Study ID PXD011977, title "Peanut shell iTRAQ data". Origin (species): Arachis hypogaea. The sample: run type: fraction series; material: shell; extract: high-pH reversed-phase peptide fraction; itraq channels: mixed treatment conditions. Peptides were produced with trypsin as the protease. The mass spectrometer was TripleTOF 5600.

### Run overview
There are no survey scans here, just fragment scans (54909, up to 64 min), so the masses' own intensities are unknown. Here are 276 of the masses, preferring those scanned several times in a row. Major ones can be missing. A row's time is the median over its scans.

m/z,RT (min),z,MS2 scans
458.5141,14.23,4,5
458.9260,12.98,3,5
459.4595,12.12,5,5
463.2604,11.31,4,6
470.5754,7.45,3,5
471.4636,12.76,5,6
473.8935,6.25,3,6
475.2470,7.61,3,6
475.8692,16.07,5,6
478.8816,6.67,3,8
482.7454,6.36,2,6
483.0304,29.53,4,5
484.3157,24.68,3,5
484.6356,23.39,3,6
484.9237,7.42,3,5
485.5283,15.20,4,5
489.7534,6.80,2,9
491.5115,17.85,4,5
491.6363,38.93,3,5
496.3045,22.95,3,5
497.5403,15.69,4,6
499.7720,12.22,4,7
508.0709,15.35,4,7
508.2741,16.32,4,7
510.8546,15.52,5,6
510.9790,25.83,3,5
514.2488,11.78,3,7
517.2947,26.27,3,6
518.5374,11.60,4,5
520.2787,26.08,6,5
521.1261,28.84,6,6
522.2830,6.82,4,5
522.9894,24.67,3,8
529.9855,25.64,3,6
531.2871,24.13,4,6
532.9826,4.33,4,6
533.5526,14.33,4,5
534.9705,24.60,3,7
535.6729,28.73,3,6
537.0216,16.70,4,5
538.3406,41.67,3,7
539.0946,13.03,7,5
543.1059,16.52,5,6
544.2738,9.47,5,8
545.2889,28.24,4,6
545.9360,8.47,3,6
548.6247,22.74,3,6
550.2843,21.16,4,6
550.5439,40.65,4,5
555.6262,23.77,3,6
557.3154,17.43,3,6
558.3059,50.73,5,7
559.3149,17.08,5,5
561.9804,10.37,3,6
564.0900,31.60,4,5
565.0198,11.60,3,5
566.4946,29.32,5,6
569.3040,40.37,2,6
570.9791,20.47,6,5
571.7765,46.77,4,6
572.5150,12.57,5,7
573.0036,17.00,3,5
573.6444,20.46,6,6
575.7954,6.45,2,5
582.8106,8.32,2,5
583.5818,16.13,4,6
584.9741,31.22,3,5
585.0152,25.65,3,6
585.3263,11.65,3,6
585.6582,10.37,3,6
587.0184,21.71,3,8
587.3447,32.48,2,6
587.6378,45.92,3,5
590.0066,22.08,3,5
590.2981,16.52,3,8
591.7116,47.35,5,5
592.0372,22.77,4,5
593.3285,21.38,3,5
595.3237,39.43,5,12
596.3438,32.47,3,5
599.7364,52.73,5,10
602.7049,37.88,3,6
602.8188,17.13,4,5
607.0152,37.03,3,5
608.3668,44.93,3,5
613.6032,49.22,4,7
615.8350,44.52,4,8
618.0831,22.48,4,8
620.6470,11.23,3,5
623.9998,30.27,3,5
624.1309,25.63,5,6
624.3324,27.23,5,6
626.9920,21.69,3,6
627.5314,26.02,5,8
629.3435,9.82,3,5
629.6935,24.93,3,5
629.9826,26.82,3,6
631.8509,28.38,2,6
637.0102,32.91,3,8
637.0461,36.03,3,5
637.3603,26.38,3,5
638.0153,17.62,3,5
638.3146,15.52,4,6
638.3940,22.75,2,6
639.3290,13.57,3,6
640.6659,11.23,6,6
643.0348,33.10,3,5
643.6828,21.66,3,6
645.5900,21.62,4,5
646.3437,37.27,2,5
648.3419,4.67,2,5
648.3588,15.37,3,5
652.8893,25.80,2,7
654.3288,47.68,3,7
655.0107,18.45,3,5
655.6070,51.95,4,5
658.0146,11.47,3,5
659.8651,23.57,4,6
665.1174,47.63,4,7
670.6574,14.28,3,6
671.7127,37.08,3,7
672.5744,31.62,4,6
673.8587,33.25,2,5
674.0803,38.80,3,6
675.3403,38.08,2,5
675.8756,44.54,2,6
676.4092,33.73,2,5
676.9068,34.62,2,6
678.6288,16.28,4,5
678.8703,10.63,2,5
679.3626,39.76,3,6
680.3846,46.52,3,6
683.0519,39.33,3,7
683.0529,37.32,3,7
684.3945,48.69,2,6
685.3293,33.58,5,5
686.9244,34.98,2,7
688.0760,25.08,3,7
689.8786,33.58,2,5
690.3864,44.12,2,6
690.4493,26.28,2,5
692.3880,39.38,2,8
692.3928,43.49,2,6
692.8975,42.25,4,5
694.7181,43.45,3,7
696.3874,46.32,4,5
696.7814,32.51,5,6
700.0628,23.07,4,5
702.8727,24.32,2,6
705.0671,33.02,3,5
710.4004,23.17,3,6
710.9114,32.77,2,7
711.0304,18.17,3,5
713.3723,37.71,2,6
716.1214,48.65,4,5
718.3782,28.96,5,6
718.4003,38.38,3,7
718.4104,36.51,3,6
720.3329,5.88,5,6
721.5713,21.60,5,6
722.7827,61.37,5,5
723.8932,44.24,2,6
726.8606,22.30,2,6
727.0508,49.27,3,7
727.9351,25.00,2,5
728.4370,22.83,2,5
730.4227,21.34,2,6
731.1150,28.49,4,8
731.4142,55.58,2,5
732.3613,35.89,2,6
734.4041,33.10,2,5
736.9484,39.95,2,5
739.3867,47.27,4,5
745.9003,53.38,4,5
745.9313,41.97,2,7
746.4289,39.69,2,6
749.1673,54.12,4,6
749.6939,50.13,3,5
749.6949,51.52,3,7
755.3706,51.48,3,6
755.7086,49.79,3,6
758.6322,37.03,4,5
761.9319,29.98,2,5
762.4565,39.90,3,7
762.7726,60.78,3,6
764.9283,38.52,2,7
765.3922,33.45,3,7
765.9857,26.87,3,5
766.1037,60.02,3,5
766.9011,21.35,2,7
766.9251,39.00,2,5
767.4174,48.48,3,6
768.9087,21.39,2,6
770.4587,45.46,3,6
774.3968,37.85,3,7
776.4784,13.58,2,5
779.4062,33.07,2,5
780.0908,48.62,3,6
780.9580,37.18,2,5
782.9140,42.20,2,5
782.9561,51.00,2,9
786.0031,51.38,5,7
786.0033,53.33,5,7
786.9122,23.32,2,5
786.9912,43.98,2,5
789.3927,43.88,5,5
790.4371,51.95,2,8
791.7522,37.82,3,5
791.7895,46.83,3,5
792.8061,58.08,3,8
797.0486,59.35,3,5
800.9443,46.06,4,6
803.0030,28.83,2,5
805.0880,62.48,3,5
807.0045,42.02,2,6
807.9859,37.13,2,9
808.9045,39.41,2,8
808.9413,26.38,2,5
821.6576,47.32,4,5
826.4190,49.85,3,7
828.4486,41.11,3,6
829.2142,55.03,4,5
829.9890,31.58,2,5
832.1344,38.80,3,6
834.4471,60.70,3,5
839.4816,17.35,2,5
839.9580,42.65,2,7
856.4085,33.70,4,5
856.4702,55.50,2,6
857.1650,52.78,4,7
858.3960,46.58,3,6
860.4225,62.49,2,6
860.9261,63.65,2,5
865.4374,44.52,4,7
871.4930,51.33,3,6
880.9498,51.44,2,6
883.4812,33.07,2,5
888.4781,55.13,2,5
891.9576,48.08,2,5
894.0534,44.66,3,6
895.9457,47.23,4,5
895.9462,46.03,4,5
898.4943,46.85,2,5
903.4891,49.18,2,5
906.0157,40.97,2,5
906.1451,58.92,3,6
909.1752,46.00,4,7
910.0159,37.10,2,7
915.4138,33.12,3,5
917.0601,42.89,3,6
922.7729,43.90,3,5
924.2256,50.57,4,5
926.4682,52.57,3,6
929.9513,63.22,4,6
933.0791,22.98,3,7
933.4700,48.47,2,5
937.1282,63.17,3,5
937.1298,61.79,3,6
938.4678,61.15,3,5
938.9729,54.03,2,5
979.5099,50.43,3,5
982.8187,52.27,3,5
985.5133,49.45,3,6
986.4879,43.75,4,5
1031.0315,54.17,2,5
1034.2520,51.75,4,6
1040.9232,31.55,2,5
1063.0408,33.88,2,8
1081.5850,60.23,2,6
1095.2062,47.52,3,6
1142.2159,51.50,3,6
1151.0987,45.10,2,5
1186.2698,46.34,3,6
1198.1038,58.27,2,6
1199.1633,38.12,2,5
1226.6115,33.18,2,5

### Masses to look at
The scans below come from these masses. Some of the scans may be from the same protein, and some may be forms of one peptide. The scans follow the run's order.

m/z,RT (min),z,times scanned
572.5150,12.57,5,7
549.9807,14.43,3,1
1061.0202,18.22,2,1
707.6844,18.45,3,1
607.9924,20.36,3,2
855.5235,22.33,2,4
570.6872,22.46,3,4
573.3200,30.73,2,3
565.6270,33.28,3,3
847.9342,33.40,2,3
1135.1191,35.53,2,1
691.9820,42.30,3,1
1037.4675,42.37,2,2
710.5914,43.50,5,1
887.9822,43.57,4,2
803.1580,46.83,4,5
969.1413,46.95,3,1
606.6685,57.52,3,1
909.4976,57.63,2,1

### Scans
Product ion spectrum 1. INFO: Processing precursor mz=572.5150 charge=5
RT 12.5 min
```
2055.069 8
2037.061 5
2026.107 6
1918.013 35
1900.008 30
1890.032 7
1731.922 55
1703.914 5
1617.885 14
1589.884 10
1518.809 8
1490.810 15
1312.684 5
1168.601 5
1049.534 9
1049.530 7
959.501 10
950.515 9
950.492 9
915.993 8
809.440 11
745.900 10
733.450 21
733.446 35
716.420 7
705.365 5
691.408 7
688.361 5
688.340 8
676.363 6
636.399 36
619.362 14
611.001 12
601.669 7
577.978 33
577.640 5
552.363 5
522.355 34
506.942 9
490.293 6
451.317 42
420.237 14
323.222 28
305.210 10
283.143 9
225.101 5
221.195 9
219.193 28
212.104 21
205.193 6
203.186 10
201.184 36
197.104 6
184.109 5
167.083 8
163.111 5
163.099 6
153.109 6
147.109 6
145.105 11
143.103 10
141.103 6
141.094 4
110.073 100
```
What each peak is: no ion series assigned
Best match: unassigned

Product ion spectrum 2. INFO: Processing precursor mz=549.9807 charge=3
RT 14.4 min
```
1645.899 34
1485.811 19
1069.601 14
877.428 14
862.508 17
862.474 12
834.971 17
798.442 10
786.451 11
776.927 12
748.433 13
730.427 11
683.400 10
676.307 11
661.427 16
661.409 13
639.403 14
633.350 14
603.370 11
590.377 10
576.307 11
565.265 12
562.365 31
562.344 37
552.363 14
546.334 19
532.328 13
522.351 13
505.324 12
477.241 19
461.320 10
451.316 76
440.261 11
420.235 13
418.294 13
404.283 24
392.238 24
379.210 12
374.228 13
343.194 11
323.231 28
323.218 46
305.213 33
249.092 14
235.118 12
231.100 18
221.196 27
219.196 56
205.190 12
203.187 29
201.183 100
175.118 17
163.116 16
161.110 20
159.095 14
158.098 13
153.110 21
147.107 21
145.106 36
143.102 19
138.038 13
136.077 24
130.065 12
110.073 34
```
What each peak is: 305.213 = intact tag, 392.238 = b1+, 451.316 = y1+, 505.324 = b2+, 552.363 = y2+, 562.344 = b3+, 639.403 = y3+, 661.427 = b4+, 730.427 = b5-H2O+, 748.433 = b5+, 786.451 = y4+, 862.508 = b6+, 1069.601 = y7-NH3+
Best match: [+304.2054]-SIGVSNFSTK[+304.2054] (prob. 99%)
Source protein: NADP-dependent oxidoreductase domain-containing protein (Ahy_B07g088906, A0A444YFT9)

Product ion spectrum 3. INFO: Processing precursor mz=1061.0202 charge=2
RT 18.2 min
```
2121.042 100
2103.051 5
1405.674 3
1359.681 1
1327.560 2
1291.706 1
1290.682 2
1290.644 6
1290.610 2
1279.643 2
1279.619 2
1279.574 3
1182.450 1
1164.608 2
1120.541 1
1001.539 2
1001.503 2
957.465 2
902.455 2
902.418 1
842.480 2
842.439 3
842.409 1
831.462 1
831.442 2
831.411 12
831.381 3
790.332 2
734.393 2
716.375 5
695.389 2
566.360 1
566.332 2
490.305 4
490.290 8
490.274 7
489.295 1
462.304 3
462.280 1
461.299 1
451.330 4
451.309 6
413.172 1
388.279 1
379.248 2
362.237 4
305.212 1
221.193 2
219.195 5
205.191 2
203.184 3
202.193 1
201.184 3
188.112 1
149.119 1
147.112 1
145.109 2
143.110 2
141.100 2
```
What each peak is: 305.212 = intact tag, 362.237 = b1+, 451.309 = y1+, 462.304 = a2+, 490.290 = b2+, 566.332 = y2+, 695.389 = y3+, 716.375 = b4+, 831.411 = b5+, 842.439 = y4+, 902.455 = b6+, 957.465 = y5+, 1001.503 = b7+, 1120.541 = y6+, 1279.619 = b9+, 1290.644 = y8+, 1405.674 = y9+, 2121.042 = parent+
Best match: [+304.2054]-GQPEN[+0.9840]AVYDFEDK[+304.2054] (prob. 99%)
Source protein: Serine hydroxymethyltransferase (A0A0A6ZDR9)

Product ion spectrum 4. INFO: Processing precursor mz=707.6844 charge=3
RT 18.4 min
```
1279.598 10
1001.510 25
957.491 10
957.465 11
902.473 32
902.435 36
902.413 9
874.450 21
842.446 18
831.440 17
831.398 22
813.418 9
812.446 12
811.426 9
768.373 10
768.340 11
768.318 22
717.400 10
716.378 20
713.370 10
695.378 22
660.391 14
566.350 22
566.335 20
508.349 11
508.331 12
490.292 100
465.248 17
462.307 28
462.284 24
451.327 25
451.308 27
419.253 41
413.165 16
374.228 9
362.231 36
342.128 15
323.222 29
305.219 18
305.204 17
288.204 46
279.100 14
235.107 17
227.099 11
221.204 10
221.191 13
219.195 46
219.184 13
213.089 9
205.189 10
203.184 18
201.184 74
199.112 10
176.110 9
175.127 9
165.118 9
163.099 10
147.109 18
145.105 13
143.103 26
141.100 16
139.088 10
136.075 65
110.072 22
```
Same neutral mass as scan 3, at another charge and at about the same time. Recurring here: scan 3's b4+, b5+, b6+, b7+, b9+, y1+, y3+ and y4+.
What each peak is: 136.075 = imm(Y), 342.128 = internal PEN[+0.9840], 362.231 = b1+, 413.165 = internal PEN[+0.9840]A, 451.308 = y1+, 490.292 = b2+, 566.350 = y2+, 695.378 = y3+, 716.378 = b4+, 813.418 = b5-H2O+, 831.398 = b5+, 842.446 = y4+, 874.450 = a6+, 902.435 = b6+, 957.491 = y5+, 1001.510 = b7+, 1279.598 = b9+
Best match: [+304.2054]-GQPEN[+0.9840]AVYDFEDK[+304.2054] (prob. 99%)
Source protein: Serine hydroxymethyltransferase (A0A0A6ZDR9)

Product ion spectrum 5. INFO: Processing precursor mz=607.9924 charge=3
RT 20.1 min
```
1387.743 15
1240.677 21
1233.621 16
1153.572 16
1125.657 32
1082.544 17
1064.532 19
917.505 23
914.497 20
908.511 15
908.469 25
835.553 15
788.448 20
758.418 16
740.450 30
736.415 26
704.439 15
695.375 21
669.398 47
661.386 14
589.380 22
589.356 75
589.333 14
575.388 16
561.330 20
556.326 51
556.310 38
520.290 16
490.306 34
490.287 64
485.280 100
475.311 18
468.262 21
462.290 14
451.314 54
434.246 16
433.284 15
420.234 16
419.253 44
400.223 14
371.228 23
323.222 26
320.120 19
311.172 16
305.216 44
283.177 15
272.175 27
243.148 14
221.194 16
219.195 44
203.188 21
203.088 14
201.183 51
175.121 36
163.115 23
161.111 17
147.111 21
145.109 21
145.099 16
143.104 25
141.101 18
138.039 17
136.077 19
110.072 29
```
What each peak is: 175.121 = y1+, 243.148 = y5++, 311.172 = internal PGGV, 320.120 = internal FGD, 419.253 = b1+, 462.290 = a2+, 468.262 = y5-NH3+, 485.280 = y5+, 490.287 = b2+, 556.326 = y6+, 589.356 = b3+, 669.398 = y7+, 736.415 = b4+, 740.450 = y8+, 908.469 = b6+, 914.497 = y10+, 1064.532 = b8-H2O+, 1082.544 = b8+, 1153.572 = b9+, 1233.621 = y13+
Best match: [+304.2054]-NAVFGDSSALAPGGVR (prob. 99%)
Source protein: Serine hydroxymethyltransferase (A0A0A6ZDR9)

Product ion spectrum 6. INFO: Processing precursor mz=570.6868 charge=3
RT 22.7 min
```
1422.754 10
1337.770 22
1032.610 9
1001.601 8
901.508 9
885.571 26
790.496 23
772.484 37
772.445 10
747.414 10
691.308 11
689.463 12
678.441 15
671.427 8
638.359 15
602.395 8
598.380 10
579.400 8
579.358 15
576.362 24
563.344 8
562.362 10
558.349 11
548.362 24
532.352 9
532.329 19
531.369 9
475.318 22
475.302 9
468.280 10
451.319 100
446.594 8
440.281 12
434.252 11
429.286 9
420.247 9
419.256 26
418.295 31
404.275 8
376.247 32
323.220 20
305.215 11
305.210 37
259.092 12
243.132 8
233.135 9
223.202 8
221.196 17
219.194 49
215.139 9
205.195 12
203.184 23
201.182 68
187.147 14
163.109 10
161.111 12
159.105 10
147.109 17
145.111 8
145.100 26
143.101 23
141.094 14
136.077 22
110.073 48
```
What each peak is: 305.210 = intact tag, 376.247 = b1+, 451.319 = y1+, 475.318 = b2+, 548.362 = a3+, 558.349 = b3-H2O+, 576.362 = b3+, 671.427 = b4-H2O+, 678.441 = y3+, 689.463 = b4+, 772.484 = b5-H2O+, 790.496 = b5+, 885.571 = b6-H2O+, 1032.610 = b7+
Best match: [+304.2054]-AVTITLEVQK[+304.2054] (prob. 99%)
Source protein: Serine hydroxymethyltransferase (A0A0A6ZDR9)

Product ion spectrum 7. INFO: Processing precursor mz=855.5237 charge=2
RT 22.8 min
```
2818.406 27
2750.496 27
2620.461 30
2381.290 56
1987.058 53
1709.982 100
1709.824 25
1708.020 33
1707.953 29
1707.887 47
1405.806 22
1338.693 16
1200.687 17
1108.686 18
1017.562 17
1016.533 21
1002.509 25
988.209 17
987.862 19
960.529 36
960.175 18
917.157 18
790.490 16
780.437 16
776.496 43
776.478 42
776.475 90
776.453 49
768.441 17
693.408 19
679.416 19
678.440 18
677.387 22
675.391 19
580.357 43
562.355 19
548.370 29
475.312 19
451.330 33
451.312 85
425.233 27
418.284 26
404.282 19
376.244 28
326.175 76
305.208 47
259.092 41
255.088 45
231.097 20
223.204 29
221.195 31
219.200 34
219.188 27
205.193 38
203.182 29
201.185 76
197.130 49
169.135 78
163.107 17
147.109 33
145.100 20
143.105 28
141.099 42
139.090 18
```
The same neutral mass as scan 6, at another charge and at about the same time. Shared peaks include that scan's b1+, b2+, b5+, y1+ and y3+.
What each peak is: 305.208 = intact tag, 376.244 = b1+, 451.312 = y1+, 475.312 = b2+, 548.370 = a3+, 678.440 = y3+, 790.490 = b5+
Best match: [+304.2054]-AVTITLEVQK[+304.2054] (prob. 90%)
Source protein: Serine hydroxymethyltransferase (A0A0A6ZDR9)

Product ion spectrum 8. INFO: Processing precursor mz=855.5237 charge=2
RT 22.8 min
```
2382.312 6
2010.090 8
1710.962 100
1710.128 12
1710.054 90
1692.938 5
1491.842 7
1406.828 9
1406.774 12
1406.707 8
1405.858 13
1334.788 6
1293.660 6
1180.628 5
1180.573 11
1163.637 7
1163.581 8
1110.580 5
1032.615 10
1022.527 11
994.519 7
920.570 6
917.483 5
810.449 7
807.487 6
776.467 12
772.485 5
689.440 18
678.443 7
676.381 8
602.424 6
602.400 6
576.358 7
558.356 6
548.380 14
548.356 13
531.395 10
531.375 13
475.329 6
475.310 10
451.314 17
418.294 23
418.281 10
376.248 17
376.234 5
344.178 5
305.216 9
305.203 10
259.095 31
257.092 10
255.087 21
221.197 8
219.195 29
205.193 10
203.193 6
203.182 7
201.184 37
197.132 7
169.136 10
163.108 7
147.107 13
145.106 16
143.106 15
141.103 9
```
The same precursor as scan 7 and at about the same time. Shared peaks include scan 7's b1+, b2+, y1+ and y3+.
What each peak is: 376.248 = b1+, 451.314 = y1+, 475.310 = b2+, 548.380 = a3+, 558.356 = b3-H2O+, 576.358 = b3+, 678.443 = y3+, 689.440 = b4+, 772.485 = b5-H2O+, 807.487 = y4+, 920.570 = y5+, 1032.615 = b7+, 1334.788 = y9+, 1710.054 = parent+
Best match: [+304.2054]-AVTITLEVQK[+304.2054] (prob. 90%)
Source protein: Serine hydroxymethyltransferase (A0A0A6ZDR9)

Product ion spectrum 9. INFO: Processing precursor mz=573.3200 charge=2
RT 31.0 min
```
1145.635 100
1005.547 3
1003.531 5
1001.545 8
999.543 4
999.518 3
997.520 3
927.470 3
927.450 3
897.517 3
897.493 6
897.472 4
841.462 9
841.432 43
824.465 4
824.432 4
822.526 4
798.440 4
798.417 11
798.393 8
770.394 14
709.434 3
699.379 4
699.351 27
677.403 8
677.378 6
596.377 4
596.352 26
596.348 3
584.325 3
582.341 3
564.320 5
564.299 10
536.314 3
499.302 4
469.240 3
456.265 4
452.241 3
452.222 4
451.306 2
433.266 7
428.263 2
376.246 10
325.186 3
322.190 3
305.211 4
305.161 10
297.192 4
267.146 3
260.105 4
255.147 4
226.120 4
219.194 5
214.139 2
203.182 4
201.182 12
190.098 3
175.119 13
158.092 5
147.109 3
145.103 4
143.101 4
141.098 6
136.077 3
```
What each peak is: 158.092 = y1-NH3+, 175.119 = y1+, 305.161 = y2-NH3+, 305.211 = intact tag, 322.190 = y2+, 376.246 = b1+, 433.266 = b2+, 452.222 = y3-NH3+, 536.314 = a3+, 564.320 = b3+, 582.341 = y4+, 677.403 = b4+, 770.394 = y6+, 824.465 = b5+
Best match: [+304.2054]-AGMIFFR (prob. 99%)
Source protein: Serine hydroxymethyltransferase (A0A0A6ZDR9)

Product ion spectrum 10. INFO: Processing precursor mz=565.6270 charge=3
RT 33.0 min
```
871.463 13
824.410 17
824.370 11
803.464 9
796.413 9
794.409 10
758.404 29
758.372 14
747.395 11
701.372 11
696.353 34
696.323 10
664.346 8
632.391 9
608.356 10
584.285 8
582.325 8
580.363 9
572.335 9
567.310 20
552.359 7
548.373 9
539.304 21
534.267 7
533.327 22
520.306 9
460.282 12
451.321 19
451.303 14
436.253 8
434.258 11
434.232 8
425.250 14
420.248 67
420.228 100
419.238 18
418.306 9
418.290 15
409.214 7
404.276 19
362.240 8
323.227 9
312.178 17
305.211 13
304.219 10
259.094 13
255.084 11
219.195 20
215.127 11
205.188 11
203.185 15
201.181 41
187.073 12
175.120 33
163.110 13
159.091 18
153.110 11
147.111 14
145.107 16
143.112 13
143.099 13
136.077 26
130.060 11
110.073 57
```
What each peak is: 110.073 = imm(H), 175.120 = y1+, 305.211 = intact tag, 312.178 = y2+, 539.304 = a2+, 567.310 = b2+, 572.335 = y4+, 696.353 = b3+, 701.372 = y5+, 758.404 = y6+, 796.413 = a4+, 824.410 = b4+, 871.463 = y7+
Best match: [+304.2054]-DFEQIGEFLHR (prob. 99%)
Source protein: Serine hydroxymethyltransferase (A0A0A6ZDR9)

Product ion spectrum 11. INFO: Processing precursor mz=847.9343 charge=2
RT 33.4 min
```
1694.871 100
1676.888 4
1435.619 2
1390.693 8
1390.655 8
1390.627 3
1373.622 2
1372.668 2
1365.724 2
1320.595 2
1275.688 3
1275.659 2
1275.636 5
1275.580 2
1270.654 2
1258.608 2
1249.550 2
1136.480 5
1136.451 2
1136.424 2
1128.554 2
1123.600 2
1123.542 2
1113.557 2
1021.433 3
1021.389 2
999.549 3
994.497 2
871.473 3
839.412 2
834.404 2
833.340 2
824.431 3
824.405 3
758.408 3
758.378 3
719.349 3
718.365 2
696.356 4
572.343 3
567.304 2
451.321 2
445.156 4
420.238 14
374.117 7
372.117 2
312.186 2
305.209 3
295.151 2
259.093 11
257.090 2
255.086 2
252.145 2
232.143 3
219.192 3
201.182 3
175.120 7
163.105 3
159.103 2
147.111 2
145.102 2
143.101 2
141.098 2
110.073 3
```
Same neutral mass as scan 10, in a different charge state and at about the same time. Shared peaks include that scan's b2+, b3+, b4+, y1+, y6+ and y7+.
What each peak is: 110.073 = imm(H), 175.120 = y1+, 295.151 = y2-NH3+, 420.238 = b1+, 567.304 = b2+, 696.356 = b3+, 758.408 = y6+, 824.405 = b4+, 871.473 = y7+, 994.497 = b6+, 999.549 = y8+, 1123.542 = b7+, 1258.608 = y10-NH3+, 1275.659 = y10+, 1365.724 = b9-H2O+, 1694.871 = parent+
Best match: [+304.2054]-DFEQIGEFLHR (prob. 99%)
Source protein: Serine hydroxymethyltransferase (A0A0A6ZDR9)

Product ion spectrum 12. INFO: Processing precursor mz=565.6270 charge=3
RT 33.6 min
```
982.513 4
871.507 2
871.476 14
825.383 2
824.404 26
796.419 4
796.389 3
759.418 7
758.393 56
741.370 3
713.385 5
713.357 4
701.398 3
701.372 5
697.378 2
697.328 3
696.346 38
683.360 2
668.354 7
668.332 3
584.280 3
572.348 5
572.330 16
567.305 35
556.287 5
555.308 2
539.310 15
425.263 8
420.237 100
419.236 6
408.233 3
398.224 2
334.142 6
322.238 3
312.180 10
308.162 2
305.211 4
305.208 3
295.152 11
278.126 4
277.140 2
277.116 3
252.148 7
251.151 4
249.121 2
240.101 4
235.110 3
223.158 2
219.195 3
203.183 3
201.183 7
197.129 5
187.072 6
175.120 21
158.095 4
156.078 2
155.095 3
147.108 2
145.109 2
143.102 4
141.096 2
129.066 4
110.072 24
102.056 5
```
Same precursor as scan 10. Recurring here: scan 10's b3+, b4+, y1+, y2+, y4+, y5+, y6+ and y7+.
What each peak is: 102.056 = imm(E), 110.072 = imm(H), 158.095 = y1-NH3+, 175.120 = y1+, 187.072 = internal GE, 249.121 = internal FE-CO, 251.151 = internal LH, 277.116 = internal FE, 295.152 = y2-NH3+, 305.211 = intact tag, 312.180 = y2+, 408.233 = y3-NH3+, 420.237 = b1+, 425.263 = y3+, 539.310 = a2+, 555.308 = y4-NH3+, 556.287 = y9-NH3++, 567.305 = b2+, 572.330 = y4+, 668.354 = a3+, 683.360 = y5-H2O+, 696.346 = b3+, 701.372 = y5+, 741.370 = y6-NH3+, 758.393 = y6+, 824.404 = b4+, 871.476 = y7+, 982.513 = y8-NH3+
Best match: [+304.2054]-DFEQIGEFLHR (prob. 99%)
Source protein: Serine hydroxymethyltransferase (A0A0A6ZDR9)

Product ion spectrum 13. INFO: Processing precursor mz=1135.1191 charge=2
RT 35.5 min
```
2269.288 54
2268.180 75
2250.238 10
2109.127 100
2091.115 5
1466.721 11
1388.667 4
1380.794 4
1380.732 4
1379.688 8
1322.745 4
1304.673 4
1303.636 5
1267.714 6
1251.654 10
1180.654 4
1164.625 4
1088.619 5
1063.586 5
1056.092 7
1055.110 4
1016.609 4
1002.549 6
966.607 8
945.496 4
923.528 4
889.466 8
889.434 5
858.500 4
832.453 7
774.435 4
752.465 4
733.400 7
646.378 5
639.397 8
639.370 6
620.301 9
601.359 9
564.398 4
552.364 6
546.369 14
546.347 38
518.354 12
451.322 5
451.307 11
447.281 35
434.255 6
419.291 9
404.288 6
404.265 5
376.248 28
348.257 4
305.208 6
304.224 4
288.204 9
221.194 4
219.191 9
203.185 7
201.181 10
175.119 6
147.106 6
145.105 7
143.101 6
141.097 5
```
What each peak is: 404.288 = b1+, 451.322 = y1+, 552.364 = y2+, 639.397 = y3+, 646.378 = b3+, 774.435 = b4+, 889.466 = b5+, 966.607 = y6+, 1002.549 = b6+, 1267.714 = y8+, 1303.636 = b8+, 1380.794 = y9+
Best match: [+304.2054]-VNQQDIWDITLSTK[+304.2054] (prob. 90%)
Source protein: beta-galactosidase (Ahy_B08g090863, A0A444Y0S2)

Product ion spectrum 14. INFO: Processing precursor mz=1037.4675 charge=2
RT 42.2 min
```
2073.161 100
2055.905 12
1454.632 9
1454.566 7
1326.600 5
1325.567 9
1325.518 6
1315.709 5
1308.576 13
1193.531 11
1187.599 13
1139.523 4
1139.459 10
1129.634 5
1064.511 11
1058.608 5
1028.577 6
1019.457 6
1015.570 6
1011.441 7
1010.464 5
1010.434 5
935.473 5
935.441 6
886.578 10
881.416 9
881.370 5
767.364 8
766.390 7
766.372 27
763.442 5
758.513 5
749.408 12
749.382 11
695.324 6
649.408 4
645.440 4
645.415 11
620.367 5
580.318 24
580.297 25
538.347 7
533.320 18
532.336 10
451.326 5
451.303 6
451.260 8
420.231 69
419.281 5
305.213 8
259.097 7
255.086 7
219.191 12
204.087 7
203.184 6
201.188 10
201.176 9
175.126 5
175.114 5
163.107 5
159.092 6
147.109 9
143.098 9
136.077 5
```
What each peak is: 136.077 = imm(Y), 159.092 = imm(W), 305.213 = intact tag, 451.260 = y3+, 533.320 = b2+, 580.318 = y4+, 620.367 = b3+, 695.324 = y5+, 749.408 = b4+, 766.372 = y6+, 881.416 = y7+, 935.473 = b5+, 1010.434 = y8+, 1064.511 = b6+, 1308.576 = b8+, 1325.567 = y10+, 1454.632 = y11+
Best match: [+304.2054]-DISEWEEDADEYIR (prob. 99%)
Source protein: Importin N-terminal domain-containing protein (Ahy_B03g065670, A0A445A258)

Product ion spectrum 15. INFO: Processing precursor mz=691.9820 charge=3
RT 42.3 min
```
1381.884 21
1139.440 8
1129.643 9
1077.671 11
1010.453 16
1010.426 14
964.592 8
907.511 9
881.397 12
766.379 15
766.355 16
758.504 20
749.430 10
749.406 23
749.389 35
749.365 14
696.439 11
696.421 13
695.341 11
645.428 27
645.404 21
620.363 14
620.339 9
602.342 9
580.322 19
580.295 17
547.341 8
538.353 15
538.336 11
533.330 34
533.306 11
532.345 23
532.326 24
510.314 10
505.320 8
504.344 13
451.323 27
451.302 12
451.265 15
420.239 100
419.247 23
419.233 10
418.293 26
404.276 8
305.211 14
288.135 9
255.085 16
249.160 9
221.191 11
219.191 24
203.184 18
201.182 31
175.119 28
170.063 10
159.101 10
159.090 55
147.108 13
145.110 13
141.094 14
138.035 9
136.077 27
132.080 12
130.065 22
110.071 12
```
The same neutral mass as scan 14, at another charge and at about the same time. Recurring here: scan 14's b3+, b4+, y3+, y4+, y5+, y6+, y7+ and y8+.
What each peak is: 136.077 = imm(Y), 159.090 = imm(W), 175.119 = y1+, 420.239 = b1+, 451.265 = y3+, 533.330 = b2+, 580.322 = y4+, 602.342 = b3-H2O+, 620.363 = b3+, 695.341 = y5+, 749.365 = y6-NH3+, 749.406 = b4+, 766.379 = y6+, 881.397 = y7+, 1010.453 = y8+
Best match: [+304.2054]-DISEWEEDADEYIR (prob. 99%)
Source protein: Importin N-terminal domain-containing protein (Ahy_B03g065670, A0A445A258)

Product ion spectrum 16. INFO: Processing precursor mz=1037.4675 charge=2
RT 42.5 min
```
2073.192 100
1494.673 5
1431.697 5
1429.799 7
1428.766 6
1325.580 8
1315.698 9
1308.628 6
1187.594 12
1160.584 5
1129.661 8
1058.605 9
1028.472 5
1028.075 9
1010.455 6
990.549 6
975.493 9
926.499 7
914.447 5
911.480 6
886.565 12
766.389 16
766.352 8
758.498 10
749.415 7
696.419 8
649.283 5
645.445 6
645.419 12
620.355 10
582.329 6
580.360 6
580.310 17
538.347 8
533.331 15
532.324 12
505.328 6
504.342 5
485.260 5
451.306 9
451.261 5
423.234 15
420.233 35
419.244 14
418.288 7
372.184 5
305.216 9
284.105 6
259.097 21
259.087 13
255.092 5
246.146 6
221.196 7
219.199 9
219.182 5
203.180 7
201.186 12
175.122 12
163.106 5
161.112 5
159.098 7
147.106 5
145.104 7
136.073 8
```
The same precursor as scan 14 and at about the same time. The peaks in common include scan 14's b2+, b3+, b4+, y3+, y4+, y6+, y8+ and y10+.
What each peak is: 136.073 = imm(Y), 175.122 = y1+, 305.216 = intact tag, 420.233 = b1+, 451.261 = y3+, 505.328 = a2+, 533.331 = b2+, 580.310 = y4+, 620.355 = b3+, 749.415 = b4+, 766.389 = y6+, 1010.455 = y8+, 1028.472 = parent-H2O++, 1308.628 = b8+, 1325.580 = y10+, 1494.673 = b10+
Best match: [+304.2054]-DISEWEEDADEYIR (prob. 99%)
Source protein: Importin N-terminal domain-containing protein (Ahy_B03g065670, A0A445A258)

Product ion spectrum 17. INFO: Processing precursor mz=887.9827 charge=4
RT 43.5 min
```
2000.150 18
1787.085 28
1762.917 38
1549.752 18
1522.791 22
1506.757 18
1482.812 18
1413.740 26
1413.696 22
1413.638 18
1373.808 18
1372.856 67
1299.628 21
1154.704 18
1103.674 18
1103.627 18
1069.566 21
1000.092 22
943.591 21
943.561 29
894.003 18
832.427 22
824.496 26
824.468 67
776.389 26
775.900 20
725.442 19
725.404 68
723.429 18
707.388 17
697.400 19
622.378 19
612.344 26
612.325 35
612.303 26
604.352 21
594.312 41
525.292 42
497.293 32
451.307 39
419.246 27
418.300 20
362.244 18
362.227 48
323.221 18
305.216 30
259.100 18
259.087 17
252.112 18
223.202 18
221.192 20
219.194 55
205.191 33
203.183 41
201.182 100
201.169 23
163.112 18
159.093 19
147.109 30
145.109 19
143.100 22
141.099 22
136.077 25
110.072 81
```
What each peak is: 110.072 = imm(H), 136.077 = imm(Y), 159.093 = imm(W), 362.227 = b1+, 451.307 = y1+, 497.293 = a2+, 525.292 = b2+, 594.312 = b3-H2O+, 612.325 = b3+, 622.378 = y3+, 707.388 = b4-H2O+, 723.429 = y4+, 725.404 = b4+, 775.900 = b12++, 824.496 = b5+, 832.427 = b13++, 943.561 = y14++, 1000.092 = y15++, 1069.566 = b8+, 1103.674 = y8+, 1372.856 = y10+, 1413.696 = b11+, 1413.740 = b23++, 1762.917 = b14+
Best match: [+304.2054]-GYSLVTSGTENHLVLWDLRPLGLTGNK[+304.2054] (prob. 99%)
Source protein: Serine hydroxymethyltransferase (A0A0A6ZDR9)

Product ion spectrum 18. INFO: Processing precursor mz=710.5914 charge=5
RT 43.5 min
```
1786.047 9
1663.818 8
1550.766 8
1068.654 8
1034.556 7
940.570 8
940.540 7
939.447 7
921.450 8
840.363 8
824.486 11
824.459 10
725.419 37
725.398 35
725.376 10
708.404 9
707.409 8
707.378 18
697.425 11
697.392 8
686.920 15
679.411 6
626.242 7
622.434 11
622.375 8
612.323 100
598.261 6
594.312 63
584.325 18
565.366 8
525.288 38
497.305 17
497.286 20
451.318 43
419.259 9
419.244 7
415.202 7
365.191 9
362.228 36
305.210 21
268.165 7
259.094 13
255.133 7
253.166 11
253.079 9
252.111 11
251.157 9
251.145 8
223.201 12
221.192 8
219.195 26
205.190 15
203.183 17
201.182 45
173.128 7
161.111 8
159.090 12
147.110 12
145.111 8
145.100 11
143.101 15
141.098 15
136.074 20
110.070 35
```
The same neutral mass as scan 17, at another charge and at about the same time. The peaks in common include scan 17's b1+, b2+, b3+, b4+, b5+, y1+ and y3+.
What each peak is: 110.070 = imm(H), 136.074 = imm(Y), 159.090 = imm(W), 268.165 = internal PLG, 305.210 = intact tag, 362.228 = b1+, 365.191 = internal NHL, 451.318 = y1+, 497.305 = a2+, 525.288 = b2+, 565.366 = y2+, 584.325 = a3+, 594.312 = b3-H2O+, 612.323 = b3+, 622.375 = y3+, 686.920 = y10++, 707.409 = b4-H2O+, 725.419 = b4+, 824.486 = b5+, 1068.654 = y16++, 1550.766 = b12+, 1663.818 = b13+
Best match: [+304.2054]-GYSLVTSGTENHLVLWDLRPLGLTGNK[+304.2054] (prob. 90%)
Source protein: Serine hydroxymethyltransferase (A0A0A6ZDR9)

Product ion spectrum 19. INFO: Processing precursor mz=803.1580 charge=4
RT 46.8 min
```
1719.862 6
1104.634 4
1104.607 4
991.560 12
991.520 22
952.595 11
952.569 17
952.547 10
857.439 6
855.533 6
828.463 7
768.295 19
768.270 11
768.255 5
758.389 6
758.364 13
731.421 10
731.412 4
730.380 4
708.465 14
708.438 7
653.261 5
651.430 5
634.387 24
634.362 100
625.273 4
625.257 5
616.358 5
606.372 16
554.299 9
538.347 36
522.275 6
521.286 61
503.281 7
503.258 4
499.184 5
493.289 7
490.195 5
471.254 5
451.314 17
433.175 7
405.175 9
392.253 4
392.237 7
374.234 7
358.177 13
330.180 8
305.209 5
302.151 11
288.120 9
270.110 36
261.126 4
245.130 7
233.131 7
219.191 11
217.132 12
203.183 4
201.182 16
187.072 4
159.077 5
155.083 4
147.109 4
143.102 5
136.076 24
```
What each peak is: 136.076 = imm(Y), 159.077 = internal TG, 187.072 = internal GE, 270.110 = internal PGD, 288.120 = internal TGE, 302.151 = internal PFG, 305.209 = intact tag, 358.177 = internal PPY, 451.314 = y1+, 490.195 = internal PGDYG, 493.289 = a2+, 503.281 = b2-H2O+, 521.286 = b2+, 538.347 = y2+, 606.372 = a3+, 616.358 = b3-H2O+, 634.362 = b3+, 651.430 = y3+, 708.465 = y4+, 731.421 = b4+, 828.463 = b5+, 855.533 = y5+, 952.569 = y6+, 991.560 = b6+, 1104.634 = b7+, 1719.862 = y13+
Best match: [+304.2054]-SEIPPYLTGEVPGDYGYDPFGLSK[+304.2054] (prob. 99%)
Source protein: Chlorophyll a-b binding protein, chloroplastic (Ahy_B05g074170, A0A444YY35)

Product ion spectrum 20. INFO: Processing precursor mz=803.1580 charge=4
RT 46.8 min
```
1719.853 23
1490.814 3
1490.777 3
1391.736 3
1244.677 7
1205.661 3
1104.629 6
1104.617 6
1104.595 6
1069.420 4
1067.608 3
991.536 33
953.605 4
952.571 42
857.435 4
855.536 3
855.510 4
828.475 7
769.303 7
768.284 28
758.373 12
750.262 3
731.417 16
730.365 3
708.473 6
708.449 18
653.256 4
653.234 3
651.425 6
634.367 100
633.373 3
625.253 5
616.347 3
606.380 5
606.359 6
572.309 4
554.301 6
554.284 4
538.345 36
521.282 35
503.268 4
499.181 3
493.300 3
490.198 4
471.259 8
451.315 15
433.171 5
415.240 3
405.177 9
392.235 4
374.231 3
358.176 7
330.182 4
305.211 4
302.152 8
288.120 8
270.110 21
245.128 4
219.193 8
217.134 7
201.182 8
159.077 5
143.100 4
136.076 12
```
The same precursor as scan 19 and at about the same time. The peaks in common include scan 19's b7+, y1+, y2+, y3+, y4+, y5+, y6+ and y13+.
What each peak is: 136.076 = imm(Y), 159.077 = internal TG, 217.134 = internal PF-CO, 245.128 = internal PF, 305.211 = intact tag, 358.176 = internal PPY, 392.235 = b1+, 433.171 = internal PGDY, 451.315 = y1+, 471.259 = internal IPPY, 493.300 = a2+, 499.181 = internal DYGY, 503.268 = b2-H2O+, 521.282 = b2+, 538.345 = y2+, 606.380 = a3+, 616.347 = b3-H2O+, 634.367 = b3+, 651.425 = y3+, 653.256 = internal PGDYGY, 708.449 = y4+, 731.417 = b4+, 828.475 = b5+, 855.536 = y5+, 952.571 = y6+, 991.536 = b6+, 1067.608 = y7+, 1104.629 = b7+, 1205.661 = b8+, 1244.677 = b9-H2O+, 1391.736 = b10+, 1490.814 = b11+, 1719.853 = y13+
Best match: [+304.2054]-SEIPPYLTGEVPGDYGYDPFGLSK[+304.2054] (prob. 99%)
Source protein: Chlorophyll a-b binding protein, chloroplastic (Ahy_B05g074170, A0A444YY35)

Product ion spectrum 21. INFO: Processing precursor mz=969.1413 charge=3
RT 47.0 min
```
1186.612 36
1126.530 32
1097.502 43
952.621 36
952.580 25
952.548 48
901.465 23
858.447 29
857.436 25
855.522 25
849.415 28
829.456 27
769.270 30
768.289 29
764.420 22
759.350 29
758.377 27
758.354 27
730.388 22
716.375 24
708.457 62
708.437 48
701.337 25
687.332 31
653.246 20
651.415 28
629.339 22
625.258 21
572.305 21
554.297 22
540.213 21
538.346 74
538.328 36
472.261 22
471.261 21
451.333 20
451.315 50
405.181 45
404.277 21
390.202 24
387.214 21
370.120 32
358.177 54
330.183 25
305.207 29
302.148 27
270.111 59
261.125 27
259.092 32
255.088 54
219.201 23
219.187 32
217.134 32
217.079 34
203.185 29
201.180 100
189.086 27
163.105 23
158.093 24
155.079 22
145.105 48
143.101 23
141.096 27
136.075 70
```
Compared with scan 19, this peptide measures about 304.20 Da lighter. Shared peaks include scan 19's y1+, y2+, y4+, y5+ and y6+. Moved by the same mass: that scan's b2+ to 217.079.
What each peak is: 136.075 = imm(Y), 189.086 = a2+, 217.079 = b2+, 302.148 = internal PFG, 358.177 = internal PPY, 451.315 = y1+, 471.261 = internal IPPY, 538.346 = y2+, 572.305 = internal PPYLT, 687.332 = b6+, 708.457 = y4+, 855.522 = y5+, 901.465 = b8+, 952.580 = y6+, 1186.612 = b11+
Best match: SEIPPYLTGEVPGDYGYDPFGLSK[+304.2054] (prob. 90%)
Source protein: Chlorophyll a-b binding protein, chloroplastic (Ahy_B05g074170, A0A444YY35)

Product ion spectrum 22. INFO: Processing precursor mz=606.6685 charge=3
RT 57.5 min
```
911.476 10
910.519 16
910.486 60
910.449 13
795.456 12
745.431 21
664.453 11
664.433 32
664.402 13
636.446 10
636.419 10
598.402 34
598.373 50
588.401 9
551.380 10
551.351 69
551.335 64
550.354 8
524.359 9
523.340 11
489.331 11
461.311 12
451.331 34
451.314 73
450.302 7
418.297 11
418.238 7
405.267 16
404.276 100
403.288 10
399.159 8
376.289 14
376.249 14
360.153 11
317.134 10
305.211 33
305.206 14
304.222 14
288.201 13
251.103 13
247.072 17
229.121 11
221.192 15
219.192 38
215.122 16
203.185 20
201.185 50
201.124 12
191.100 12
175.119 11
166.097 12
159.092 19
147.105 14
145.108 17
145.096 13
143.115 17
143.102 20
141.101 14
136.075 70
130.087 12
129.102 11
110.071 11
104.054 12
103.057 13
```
What each peak is: 104.054 = imm(M), 136.075 = imm(Y), 305.211 = intact tag, 360.153 = internal IMD, 376.289 = a1+, 404.276 = b1+, 451.314 = y1+, 523.340 = a2+, 551.351 = b2+, 598.373 = y2+, 636.446 = a3+, 664.433 = b3+, 795.456 = b4+, 910.486 = b5+
Best match: [+304.2054]-VFIMDYFFK[+304.2054] (prob. 95%)
Source protein: beta-galactosidase (Ahy_B08g090863, A0A444Y0S2)

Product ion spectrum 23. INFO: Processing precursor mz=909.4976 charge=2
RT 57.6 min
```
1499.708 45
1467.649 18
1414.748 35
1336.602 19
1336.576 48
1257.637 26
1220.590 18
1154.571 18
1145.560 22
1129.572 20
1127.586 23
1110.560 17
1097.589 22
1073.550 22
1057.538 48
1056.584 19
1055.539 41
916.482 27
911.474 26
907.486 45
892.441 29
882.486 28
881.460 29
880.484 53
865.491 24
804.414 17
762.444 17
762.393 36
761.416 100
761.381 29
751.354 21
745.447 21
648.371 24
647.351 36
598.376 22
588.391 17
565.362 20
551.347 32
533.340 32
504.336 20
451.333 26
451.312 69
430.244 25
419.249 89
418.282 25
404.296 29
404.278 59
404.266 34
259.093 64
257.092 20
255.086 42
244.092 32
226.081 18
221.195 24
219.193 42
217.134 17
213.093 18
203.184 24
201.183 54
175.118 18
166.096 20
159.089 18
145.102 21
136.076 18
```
Same neutral mass as scan 22, at another charge and at about the same time. Recurring here: scan 22's b1+, b2+, y1+ and y2+.
What each peak is: 136.076 = imm(Y), 404.278 = b1+, 451.312 = y1+, 533.340 = b2-H2O+, 551.347 = b2+, 598.376 = y2+, 745.447 = y3+, 1055.539 = b6-H2O+, 1073.550 = b6+, 1154.571 = y6+
Best match: [+304.2054]-VFIMDYFFK[+304.2054] (prob. 99%)
Source protein: beta-galactosidase (Ahy_B08g090863, A0A444Y0S2)

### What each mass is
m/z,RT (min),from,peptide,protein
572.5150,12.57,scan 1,unlabelled,-
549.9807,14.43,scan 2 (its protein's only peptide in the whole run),[+304.2054]-SIGVSNFSTK[+304.2054],NADP-dependent oxidoreductase domain-containing protein (A0A444YFT9) (rests on one peptide)
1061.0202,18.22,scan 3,[+304.2054]-GQPEN[+0.9840]AVYDFEDK[+304.2054],Serine hydroxymethyltransferase (A0A0A6ZDR9)
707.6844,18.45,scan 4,[+304.2054]-GQPEN[+0.9840]AVYDFEDK[+304.2054],Serine hydroxymethyltransferase (A0A0A6ZDR9)
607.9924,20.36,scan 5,[+304.2054]-NAVFGDSSALAPGGVR,Serine hydroxymethyltransferase (A0A0A6ZDR9)
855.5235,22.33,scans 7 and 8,[+304.2054]-AVTITLEVQK[+304.2054],Serine hydroxymethyltransferase (A0A0A6ZDR9)
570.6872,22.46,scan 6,[+304.2054]-AVTITLEVQK[+304.2054],Serine hydroxymethyltransferase (A0A0A6ZDR9)
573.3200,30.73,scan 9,[+304.2054]-AGMIFFR,Serine hydroxymethyltransferase (A0A0A6ZDR9)
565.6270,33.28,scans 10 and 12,[+304.2054]-DFEQIGEFLHR,Serine hydroxymethyltransferase (A0A0A6ZDR9)
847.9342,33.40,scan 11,[+304.2054]-DFEQIGEFLHR,Serine hydroxymethyltransferase (A0A0A6ZDR9)
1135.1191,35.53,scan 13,[+304.2054]-VNQQDIWDITLSTK[+304.2054],beta-galactosidase (A0A444Y0S2)
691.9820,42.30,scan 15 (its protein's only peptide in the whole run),[+304.2054]-DISEWEEDADEYIR,Importin N-terminal domain-containing protein (A0A445A258) (rests on one peptide)
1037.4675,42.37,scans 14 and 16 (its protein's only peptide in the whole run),[+304.2054]-DISEWEEDADEYIR,Importin N-terminal domain-containing protein (A0A445A258) (rests on one peptide)
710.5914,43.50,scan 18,[+304.2054]-GYSLVTSGTENHLVLWDLRPLGLTGNK[+304.2054],Serine hydroxymethyltransferase (A0A0A6ZDR9)
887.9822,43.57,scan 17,[+304.2054]-GYSLVTSGTENHLVLWDLRPLGLTGNK[+304.2054],Serine hydroxymethyltransferase (A0A0A6ZDR9)
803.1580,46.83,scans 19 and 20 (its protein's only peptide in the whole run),[+304.2054]-SEIPPYLTGEVPGDYGYDPFGLSK[+304.2054],"Chlorophyll a-b binding protein, chloroplastic (A0A444YY35) (rests on one peptide)"
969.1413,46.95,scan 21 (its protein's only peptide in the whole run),SEIPPYLTGEVPGDYGYDPFGLSK[+304.2054],"Chlorophyll a-b binding protein, chloroplastic (A0A444YY35) (rests on one peptide)"
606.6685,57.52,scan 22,[+304.2054]-VFIMDYFFK[+304.2054],beta-galactosidase (A0A444Y0S2)
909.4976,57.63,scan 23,[+304.2054]-VFIMDYFFK[+304.2054],beta-galactosidase (A0A444Y0S2)

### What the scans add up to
- Scans 3, 4, 5, 6, 7, 8, 9, 10, 11, 12, 17 and 18: 6 peptides of Serine hydroxymethyltransferase (A0A0A6ZDR9). These scans cover residues 251-257, 266-278, 333-359, 374-389 and 404-424 of its 471 residues.
- Scans 13, 22 and 23: 2 peptides of beta-galactosidase (Ahy_B08g090863, A0A444Y0S2). These scans cover residues 267-275 and 812-825 of its 1112 residues.